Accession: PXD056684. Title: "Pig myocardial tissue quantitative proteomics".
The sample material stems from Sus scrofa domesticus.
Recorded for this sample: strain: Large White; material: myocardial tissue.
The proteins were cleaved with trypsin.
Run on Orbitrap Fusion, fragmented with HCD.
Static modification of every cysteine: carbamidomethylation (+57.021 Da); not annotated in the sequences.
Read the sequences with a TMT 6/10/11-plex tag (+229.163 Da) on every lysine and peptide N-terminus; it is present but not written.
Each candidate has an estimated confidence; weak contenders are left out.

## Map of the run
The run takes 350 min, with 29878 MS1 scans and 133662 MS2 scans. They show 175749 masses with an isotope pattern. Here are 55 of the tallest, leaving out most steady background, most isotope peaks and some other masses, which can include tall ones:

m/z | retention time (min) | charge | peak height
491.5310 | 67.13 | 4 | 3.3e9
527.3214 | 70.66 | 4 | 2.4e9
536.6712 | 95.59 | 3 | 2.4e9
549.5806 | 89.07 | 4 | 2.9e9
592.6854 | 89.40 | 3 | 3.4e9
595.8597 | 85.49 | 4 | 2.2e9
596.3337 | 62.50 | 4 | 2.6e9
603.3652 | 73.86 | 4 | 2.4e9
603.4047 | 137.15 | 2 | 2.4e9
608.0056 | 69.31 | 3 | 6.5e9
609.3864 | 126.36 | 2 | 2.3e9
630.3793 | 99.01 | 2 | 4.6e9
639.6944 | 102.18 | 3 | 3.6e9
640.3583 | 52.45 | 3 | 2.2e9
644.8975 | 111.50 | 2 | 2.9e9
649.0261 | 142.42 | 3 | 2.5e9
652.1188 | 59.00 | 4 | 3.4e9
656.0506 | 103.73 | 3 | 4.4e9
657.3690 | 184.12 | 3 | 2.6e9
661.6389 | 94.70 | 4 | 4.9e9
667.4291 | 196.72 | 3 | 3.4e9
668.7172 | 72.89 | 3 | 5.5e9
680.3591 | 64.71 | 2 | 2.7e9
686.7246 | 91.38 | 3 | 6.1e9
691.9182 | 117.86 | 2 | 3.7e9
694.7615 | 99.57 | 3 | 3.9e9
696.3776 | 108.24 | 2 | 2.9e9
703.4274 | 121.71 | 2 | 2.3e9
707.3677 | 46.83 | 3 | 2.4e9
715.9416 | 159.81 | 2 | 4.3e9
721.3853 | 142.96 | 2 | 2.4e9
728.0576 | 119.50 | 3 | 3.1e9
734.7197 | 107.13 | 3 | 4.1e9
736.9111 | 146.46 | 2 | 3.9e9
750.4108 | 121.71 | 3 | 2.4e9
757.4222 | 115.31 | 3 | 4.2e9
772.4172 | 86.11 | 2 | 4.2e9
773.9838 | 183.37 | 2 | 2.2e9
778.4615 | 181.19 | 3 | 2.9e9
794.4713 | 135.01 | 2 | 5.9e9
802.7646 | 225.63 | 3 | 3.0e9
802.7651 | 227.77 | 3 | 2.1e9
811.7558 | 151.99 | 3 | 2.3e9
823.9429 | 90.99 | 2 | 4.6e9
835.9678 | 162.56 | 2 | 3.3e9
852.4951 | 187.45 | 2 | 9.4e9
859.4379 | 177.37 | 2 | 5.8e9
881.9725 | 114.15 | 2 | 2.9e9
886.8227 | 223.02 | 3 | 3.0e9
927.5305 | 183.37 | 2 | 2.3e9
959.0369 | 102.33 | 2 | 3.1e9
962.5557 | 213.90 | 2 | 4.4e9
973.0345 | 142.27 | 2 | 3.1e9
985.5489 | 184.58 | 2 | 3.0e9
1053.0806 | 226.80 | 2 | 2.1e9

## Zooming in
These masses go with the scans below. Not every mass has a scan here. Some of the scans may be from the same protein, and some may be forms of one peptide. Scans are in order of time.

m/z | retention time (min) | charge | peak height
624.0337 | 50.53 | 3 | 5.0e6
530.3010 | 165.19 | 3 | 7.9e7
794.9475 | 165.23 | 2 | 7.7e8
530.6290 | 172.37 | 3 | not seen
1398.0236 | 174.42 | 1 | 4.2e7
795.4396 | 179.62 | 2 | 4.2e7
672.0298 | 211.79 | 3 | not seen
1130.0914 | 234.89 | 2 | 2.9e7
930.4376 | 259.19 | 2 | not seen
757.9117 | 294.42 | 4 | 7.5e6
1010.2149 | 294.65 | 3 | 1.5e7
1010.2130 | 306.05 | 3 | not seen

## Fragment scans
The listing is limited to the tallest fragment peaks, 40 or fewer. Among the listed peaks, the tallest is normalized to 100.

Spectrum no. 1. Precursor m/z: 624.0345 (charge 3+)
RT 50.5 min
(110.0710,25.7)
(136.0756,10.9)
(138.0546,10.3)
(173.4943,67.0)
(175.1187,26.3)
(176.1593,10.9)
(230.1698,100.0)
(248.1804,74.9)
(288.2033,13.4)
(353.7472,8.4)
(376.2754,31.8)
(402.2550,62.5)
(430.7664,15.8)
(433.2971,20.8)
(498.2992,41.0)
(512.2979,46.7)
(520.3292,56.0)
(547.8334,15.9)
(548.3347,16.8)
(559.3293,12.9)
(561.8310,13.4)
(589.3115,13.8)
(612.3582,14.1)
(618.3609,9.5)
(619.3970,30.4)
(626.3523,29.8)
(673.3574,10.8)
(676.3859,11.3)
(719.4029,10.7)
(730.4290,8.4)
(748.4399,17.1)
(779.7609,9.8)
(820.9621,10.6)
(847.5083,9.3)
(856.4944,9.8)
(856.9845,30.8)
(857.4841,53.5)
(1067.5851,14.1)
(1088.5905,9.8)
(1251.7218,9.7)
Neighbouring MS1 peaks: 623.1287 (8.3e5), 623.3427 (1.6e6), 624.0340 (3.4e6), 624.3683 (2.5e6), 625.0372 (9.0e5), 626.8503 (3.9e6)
Peptide matches:
1) TKDGYVEVSGK	99%
Source protein: Heat shock protein family B (small) member 8 (A0A8D1BP29)
Ion assignments: {"136.0756": "immonium Y", "230.1698": "cleaved tag", "376.2754": "y1", "402.2550": "b3 2+", "430.7664": "b4 2+", "433.2971": "y2", "512.2979": "b5 2+", "520.3292": "y3", "561.8310": "b6 2+", "618.3609": "precursor-NH3 3+", "619.3970": "y4", "626.3523": "b7 2+", "719.4029": "b9 2+", "730.4290": "y5-H2O", "748.4399": "y5", "847.5083": "y6", "1067.5851": "y8"}

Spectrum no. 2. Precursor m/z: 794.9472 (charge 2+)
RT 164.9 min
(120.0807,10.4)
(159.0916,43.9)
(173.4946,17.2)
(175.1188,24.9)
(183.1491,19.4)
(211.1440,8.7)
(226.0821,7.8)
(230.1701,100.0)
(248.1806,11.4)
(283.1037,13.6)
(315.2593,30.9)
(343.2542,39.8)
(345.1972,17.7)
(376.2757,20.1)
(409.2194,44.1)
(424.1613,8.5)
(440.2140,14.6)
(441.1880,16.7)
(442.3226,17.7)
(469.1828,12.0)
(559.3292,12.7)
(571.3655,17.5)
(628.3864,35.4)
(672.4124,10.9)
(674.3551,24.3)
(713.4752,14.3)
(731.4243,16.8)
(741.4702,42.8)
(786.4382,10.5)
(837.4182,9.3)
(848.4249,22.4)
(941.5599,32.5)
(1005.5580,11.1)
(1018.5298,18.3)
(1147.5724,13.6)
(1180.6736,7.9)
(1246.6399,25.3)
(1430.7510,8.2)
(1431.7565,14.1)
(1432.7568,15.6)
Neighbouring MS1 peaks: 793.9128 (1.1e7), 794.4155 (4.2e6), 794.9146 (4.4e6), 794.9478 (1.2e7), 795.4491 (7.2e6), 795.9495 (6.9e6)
Peptide matches:
1) IVEGLPINDFSR	99%
Source protein: Malate dehydrogenase, cytoplasmic (MDH1, P11708)
Ion assignments: {"120.0807": "immonium F", "175.1188": "y1", "183.1491": "int LP-CO", "211.1440": "int LP", "230.1701": "cleaved tag", "315.2593": "a1", "343.2542": "b1", "409.2194": "y3", "440.2140": "int PIND", "442.3226": "b2", "571.3655": "b3", "628.3864": "b4", "713.4752": "a5", "741.4702": "b5", "786.4382": "precursor-NH3 2+", "848.4249": "y7", "1018.5298": "y9", "1147.5724": "y10", "1180.6736": "b9", "1246.6399": "y11"}

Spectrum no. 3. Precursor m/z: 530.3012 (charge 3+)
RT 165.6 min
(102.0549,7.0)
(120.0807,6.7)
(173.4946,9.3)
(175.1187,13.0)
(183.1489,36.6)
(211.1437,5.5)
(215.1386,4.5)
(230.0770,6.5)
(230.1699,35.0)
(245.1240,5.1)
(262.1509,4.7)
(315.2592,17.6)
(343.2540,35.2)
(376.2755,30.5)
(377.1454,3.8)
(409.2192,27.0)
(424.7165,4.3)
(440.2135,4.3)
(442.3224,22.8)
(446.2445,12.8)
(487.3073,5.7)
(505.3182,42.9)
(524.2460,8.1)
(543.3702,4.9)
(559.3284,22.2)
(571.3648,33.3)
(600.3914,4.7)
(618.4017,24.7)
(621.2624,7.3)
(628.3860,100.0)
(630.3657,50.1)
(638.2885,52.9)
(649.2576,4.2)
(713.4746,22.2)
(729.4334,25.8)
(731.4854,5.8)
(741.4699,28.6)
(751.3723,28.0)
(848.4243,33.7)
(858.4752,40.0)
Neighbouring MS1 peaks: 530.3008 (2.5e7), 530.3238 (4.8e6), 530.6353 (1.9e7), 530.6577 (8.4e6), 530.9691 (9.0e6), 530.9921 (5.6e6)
Same neutral mass as scan 2, at another charge. The peaks in common include that scan's b1, b2, b3, b4, b5, y1, y3 and y7.
Peptide matches:
1) IVEGLPINDFSR	99%
Source protein: Malate dehydrogenase, cytoplasmic (MDH1, P11708)
Ion assignments: {"102.0549": "immonium E", "120.0807": "immonium F", "175.1187": "y1", "183.1489": "int LP-CO", "211.1437": "int LP", "230.0770": "int ND", "230.1699": "cleaved tag", "245.1240": "y2-NH3", "262.1509": "y2", "315.2592": "a1", "343.2540": "b1", "377.1454": "int NDF", "409.2192": "y3", "424.7165": "y7 2+", "440.2135": "int PIND", "442.3224": "b2", "524.2460": "y4", "543.3702": "a3", "571.3648": "b3", "600.3914": "a4", "621.2624": "y5-NH3", "628.3860": "b4", "638.2885": "y5", "713.4746": "a5", "741.4699": "b5", "751.3723": "y6", "848.4243": "y7"}
Probable co-eluting peptide: SELAVEILEK (3+, m/z 530.32): y1 376.2755, b2 446.2445, y2 505.3182, b3 559.3284, y3 618.4017, b4 630.3657, b5 729.4334, y4 731.4854, b6 858.4752

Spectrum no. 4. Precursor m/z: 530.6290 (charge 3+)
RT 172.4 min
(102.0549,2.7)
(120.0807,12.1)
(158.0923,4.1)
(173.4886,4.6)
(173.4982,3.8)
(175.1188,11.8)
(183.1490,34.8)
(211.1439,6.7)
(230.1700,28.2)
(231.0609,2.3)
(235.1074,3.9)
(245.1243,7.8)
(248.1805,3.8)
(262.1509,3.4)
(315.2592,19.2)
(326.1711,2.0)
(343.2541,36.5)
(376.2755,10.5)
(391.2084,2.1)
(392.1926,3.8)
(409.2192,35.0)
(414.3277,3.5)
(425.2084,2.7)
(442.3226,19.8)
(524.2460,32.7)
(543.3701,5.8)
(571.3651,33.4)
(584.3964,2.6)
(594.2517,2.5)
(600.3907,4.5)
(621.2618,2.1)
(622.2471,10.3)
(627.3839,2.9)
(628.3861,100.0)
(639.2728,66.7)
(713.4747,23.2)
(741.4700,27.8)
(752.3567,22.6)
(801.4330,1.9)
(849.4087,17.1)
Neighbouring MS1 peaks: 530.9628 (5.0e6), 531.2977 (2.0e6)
Relative to scan 3, this peptide measures about 0.98 Da heavier. Recurring here: that scan's b2, b3, b4, b5, y1, y2, y3 and y4. Moved by the same mass, divided by the ion's charge: scan 3's y5 to 639.2728, y6 to 752.3567, y7 to 849.4087, y7 2+ to 425.2084.
Peptide matches:
1) IVEGLPIN(+0.98)DFSR	99%
Source protein: Malate dehydrogenase, cytoplasmic (MDH1, P11708)
Ion assignments: {"102.0549": "immonium E", "120.0807": "immonium F", "158.0923": "y1-NH3", "175.1188": "y1", "183.1490": "int LP-CO", "211.1439": "int LP", "230.1700": "cleaved tag", "231.0609": "int N(+0.98)D", "235.1074": "int FS", "245.1243": "y2-NH3", "262.1509": "y2", "315.2592": "a1", "326.1711": "int PIN(+0.98)", "343.2541": "b1", "391.2084": "y3-H2O", "392.1926": "y3-NH3", "409.2192": "y3", "414.3277": "a2", "425.2084": "y7 2+", "442.3226": "b2", "524.2460": "y4", "543.3701": "a3", "571.3651": "b3", "600.3907": "a4", "621.2618": "y5-H2O", "622.2471": "y5-NH3", "628.3861": "b4", "639.2728": "y5", "713.4747": "a5", "741.4700": "b5", "752.3567": "y6", "849.4087": "y7"}

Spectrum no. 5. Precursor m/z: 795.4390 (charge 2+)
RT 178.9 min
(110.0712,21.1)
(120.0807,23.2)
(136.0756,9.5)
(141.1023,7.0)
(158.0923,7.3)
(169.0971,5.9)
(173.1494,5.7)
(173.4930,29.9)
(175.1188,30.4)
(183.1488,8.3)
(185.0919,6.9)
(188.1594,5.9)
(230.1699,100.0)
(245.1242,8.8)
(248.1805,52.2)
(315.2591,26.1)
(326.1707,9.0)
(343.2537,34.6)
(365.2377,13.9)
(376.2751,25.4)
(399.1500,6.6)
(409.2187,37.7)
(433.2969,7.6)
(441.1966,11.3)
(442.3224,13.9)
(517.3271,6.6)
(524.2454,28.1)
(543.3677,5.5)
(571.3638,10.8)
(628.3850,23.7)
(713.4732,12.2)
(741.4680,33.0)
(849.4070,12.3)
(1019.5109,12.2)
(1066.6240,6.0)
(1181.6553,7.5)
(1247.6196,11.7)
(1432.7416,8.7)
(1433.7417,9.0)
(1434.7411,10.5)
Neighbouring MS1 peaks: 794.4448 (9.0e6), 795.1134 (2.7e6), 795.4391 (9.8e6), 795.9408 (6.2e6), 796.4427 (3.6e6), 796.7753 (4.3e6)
Same neutral mass as scan 4, in a different charge state, but 7 min later. Recurring here: that scan's b2, b3, b4, b5, y1, y3, y4 and y7.
Peptide matches:
1) IVEGLPIN(+0.98)DFSR	98%
Source protein: Malate dehydrogenase, cytoplasmic (MDH1, P11708)
Ion assignments: {"120.0807": "immonium F", "158.0923": "y1-NH3", "175.1188": "y1", "230.1699": "cleaved tag", "245.1242": "y2-NH3", "315.2591": "a1", "326.1707": "int PIN(+0.98)", "343.2537": "b1", "409.2187": "y3", "441.1966": "int PIN(+0.98)D", "442.3224": "b2", "524.2454": "y4", "543.3677": "a3", "571.3638": "b3", "628.3850": "b4", "713.4732": "a5", "741.4680": "b5", "849.4070": "y7", "1019.5109": "y9", "1066.6240": "b8", "1181.6553": "b9", "1247.6196": "y11"}

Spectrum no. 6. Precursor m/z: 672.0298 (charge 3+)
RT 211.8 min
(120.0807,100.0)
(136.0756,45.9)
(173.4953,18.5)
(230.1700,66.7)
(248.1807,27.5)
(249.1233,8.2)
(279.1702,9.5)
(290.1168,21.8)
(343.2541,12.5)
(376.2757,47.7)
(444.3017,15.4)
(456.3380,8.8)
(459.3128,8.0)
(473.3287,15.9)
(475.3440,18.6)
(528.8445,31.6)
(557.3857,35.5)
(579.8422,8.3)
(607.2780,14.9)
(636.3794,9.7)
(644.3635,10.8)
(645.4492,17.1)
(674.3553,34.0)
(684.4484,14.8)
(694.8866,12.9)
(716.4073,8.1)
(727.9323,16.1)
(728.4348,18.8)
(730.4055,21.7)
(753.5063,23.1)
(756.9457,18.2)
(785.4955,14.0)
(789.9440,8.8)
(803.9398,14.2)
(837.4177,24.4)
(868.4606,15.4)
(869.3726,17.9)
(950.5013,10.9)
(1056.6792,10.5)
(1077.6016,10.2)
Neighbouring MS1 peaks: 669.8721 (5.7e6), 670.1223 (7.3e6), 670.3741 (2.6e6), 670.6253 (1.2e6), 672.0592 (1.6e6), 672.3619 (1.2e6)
Peptide matches:
1) ELAEEKETAFEFL	80%
Source protein: Malate dehydrogenase, cytoplasmic (MDH1, P11708), if the peptide is right
Ion assignments: {"120.0807": "immonium F", "230.1700": "cleaved tag", "279.1702": "y2", "444.3017": "a2", "579.8422": "b6 2+", "644.3635": "b7 2+", "694.8866": "b8 2+", "730.4055": "b9 2+", "803.9398": "b10 2+", "868.4606": "b11 2+"}

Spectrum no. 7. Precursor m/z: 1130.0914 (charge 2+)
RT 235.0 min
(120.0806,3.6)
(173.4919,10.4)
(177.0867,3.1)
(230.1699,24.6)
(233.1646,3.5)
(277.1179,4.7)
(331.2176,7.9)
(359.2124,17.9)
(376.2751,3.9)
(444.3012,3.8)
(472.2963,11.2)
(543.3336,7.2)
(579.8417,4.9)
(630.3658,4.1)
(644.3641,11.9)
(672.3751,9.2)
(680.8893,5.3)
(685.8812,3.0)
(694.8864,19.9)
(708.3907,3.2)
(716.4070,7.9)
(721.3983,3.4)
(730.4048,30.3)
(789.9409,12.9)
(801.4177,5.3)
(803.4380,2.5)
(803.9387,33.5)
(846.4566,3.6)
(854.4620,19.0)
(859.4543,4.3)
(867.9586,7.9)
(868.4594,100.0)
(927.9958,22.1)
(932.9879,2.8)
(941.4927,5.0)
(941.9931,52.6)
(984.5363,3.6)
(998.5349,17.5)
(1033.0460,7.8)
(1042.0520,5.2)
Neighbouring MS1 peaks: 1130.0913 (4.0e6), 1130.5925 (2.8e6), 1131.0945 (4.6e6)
Peptide matches:
1) ELAEEKETAFEFLSSA	99%
Source protein: Malate dehydrogenase, cytoplasmic (MDH1, P11708)
Ion assignments: {"120.0806": "immonium F", "177.0867": "y2", "230.1699": "cleaved tag", "277.1179": "int FE", "331.2176": "a1", "359.2124": "b1", "444.3012": "a2", "472.2963": "b2", "543.3336": "b3", "672.3751": "b4", "685.8812": "b8-H2O 2+", "694.8864": "b8 2+", "721.3983": "b9-H2O 2+", "730.4048": "b9 2+", "801.4177": "b5", "803.9387": "b10 2+", "859.4543": "b11-H2O 2+", "868.4594": "b11 2+", "932.9879": "b12-H2O 2+", "941.9931": "b12 2+", "998.5349": "b13 2+", "1033.0460": "b14-H2O 2+", "1042.0520": "b14 2+"}

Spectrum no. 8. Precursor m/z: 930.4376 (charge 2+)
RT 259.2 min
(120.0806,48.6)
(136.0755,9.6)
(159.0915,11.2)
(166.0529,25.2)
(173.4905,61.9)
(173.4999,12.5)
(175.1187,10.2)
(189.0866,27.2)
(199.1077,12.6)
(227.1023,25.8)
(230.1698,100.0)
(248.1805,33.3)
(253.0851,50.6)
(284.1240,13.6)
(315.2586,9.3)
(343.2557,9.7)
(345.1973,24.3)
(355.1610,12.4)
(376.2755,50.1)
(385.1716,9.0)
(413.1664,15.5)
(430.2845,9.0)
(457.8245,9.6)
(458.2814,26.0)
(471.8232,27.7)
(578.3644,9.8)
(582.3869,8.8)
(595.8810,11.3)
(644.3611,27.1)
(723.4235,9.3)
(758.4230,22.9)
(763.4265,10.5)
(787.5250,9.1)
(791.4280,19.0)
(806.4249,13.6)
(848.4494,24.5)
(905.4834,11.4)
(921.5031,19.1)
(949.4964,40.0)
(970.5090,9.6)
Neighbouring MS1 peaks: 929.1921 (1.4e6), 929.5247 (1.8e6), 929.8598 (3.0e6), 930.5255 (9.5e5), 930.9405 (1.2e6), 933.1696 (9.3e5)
Peptide matches:
1) DIWFGTPEGEFVSM(+15.99)	99%
Source protein: Malate dehydrogenase, cytoplasmic (MDH1, P11708)
Ion assignments: {"120.0806": "immonium F", "159.0915": "immonium W", "166.0529": "y1", "189.0866": "y2-CH4SO", "230.1698": "cleaved tag", "253.0851": "y2", "284.1240": "int PEG", "345.1973": "b1", "385.1716": "int GTPE", "413.1664": "int PEGE", "430.2845": "a2", "458.2814": "b2", "644.3611": "b3", "791.4280": "b4", "848.4494": "b5", "921.5031": "a6", "949.4964": "b6"}

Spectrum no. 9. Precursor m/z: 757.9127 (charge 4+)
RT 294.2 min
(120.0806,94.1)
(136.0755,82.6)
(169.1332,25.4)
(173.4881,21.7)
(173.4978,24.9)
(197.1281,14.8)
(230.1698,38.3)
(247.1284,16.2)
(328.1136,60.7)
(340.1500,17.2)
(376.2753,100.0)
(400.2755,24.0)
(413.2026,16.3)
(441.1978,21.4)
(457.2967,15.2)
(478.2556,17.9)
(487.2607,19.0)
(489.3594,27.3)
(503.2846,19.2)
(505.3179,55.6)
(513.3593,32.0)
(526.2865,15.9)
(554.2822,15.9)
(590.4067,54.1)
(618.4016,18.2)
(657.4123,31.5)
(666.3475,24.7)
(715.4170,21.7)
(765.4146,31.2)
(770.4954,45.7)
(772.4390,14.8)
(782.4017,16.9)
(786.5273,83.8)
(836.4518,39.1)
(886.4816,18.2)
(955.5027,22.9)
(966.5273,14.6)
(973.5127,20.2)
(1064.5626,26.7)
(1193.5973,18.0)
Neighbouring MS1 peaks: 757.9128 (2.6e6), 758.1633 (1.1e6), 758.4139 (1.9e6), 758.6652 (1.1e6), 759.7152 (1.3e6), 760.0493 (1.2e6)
Peptide matches:
1) GIISDGNSYGVPDDLLYSFPVTIK	90%
Source protein: Malate dehydrogenase, cytoplasmic (MDH1, P11708)
Ion assignments: {"120.0806": "immonium F", "136.0755": "immonium Y", "169.1332": "int VP-CO", "197.1281": "int VP", "230.1698": "cleaved tag", "328.1136": "int PDD", "376.2753": "y1", "400.2755": "b2", "441.1978": "int PDDL", "489.3594": "y2", "513.3593": "b3", "554.2822": "int PDDLL", "590.4067": "y3", "715.4170": "b5", "772.4390": "b6", "786.5273": "y5", "886.4816": "b7", "955.5027": "b8-H2O", "973.5127": "b8", "1193.5973": "b10"}

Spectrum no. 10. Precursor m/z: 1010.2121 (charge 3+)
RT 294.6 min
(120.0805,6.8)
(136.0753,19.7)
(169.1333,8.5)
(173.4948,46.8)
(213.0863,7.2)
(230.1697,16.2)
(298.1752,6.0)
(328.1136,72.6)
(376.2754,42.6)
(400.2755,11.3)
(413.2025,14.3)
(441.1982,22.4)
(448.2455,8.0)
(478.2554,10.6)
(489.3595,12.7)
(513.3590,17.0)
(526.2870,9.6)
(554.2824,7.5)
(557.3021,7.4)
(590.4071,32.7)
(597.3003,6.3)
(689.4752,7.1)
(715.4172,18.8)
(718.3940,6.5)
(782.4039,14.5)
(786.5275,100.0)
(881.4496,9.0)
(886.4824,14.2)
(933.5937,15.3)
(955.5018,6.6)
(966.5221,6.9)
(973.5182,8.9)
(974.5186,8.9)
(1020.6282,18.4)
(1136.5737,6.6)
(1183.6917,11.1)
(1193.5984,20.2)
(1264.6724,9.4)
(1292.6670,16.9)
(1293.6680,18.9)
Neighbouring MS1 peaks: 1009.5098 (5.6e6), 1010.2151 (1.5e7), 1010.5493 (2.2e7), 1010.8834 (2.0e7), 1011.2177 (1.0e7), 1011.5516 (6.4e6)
The same neutral mass as scan 9, in a different charge state and at about the same time. Shared peaks include scan 9's b5, b7, b8, b10, y1, y2, y3 and y5.
Peptide matches:
1) GIISDGNSYGVPDDLLYSFPVTIK	99%
Source protein: Malate dehydrogenase, cytoplasmic (MDH1, P11708)
Ion assignments: {"120.0805": "immonium F", "136.0753": "immonium Y", "213.0863": "int PD", "230.1697": "cleaved tag", "298.1752": "int PVT", "328.1136": "int PDD", "376.2754": "y1", "400.2755": "b2", "441.1982": "int PDDL", "489.3595": "y2", "513.3590": "b3", "554.2824": "int PDDLL", "590.4071": "y3", "689.4752": "y4", "715.4172": "b5", "786.5275": "y5", "886.4824": "b7", "933.5937": "y6", "955.5018": "b8-H2O", "973.5182": "b8", "974.5186": "b8 isotope", "1020.6282": "y7", "1136.5737": "b9", "1183.6917": "y8", "1193.5984": "b10", "1264.6724": "a11", "1292.6670": "b11", "1293.6680": "b11 isotope"}

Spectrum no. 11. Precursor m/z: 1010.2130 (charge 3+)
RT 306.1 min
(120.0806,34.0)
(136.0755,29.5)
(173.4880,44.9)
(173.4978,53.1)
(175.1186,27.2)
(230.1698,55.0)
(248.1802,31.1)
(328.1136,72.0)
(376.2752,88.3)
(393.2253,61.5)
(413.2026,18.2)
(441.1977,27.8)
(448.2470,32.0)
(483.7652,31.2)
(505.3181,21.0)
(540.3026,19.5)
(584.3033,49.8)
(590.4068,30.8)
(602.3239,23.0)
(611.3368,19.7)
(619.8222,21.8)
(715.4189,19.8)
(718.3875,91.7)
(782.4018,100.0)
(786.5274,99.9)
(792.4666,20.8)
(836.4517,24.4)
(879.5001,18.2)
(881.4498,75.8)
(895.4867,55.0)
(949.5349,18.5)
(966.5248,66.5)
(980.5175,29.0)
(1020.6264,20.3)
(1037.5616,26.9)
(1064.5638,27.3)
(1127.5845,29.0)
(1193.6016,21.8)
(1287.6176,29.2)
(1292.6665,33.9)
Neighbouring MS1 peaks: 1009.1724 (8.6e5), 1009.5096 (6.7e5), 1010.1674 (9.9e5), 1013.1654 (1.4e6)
Same precursor as scan 10, but 11 min later. Recurring here: that scan's b5, b10, b11, y1, y3, y5 and y7.
Peptide matches:
1) GIISDGNSYGVPDDLLYSFPVTIK	90%
Source protein: Malate dehydrogenase, cytoplasmic (MDH1, P11708)
Ion assignments: {"120.0806": "immonium F", "136.0755": "immonium Y", "230.1698": "cleaved tag", "328.1136": "int PDD", "376.2752": "y1", "441.1977": "int PDDL", "590.4068": "y3", "715.4189": "b5", "786.5274": "y5", "1020.6264": "y7", "1193.6016": "b10", "1292.6665": "b11"}

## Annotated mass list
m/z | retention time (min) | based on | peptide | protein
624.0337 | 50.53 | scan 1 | TKDGYVEVSGK | Heat shock protein family B (small) member 8 (A0A8D1BP29)
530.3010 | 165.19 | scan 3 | IVEGLPINDFSR | MDH1
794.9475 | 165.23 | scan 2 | IVEGLPINDFSR | MDH1
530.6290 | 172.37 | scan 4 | IVEGLPIN(+0.98)DFSR | MDH1
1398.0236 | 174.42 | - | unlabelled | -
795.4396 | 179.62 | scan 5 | IVEGLPIN(+0.98)DFSR | MDH1
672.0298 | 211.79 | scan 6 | ELAEEKETAFEFL (uncertain) | MDH1, if the peptide is right
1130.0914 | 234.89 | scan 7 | ELAEEKETAFEFLSSA | MDH1
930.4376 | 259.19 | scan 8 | DIWFGTPEGEFVSM(+15.99) | MDH1
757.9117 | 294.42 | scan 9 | GIISDGNSYGVPDDLLYSFPVTIK | MDH1
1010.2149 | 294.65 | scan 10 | GIISDGNSYGVPDDLLYSFPVTIK | MDH1
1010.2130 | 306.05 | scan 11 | GIISDGNSYGVPDDLLYSFPVTIK | MDH1

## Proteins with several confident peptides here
- Scans 2, 3, 4, 5, 7, 8, 9, 10 and 11: 4 peptides of Malate dehydrogenase, cytoplasmic (MDH1, P11708). These scans cover residues 256-293, 299-310 and 319-334 of its 334 residues. Scan 6 may belong here too.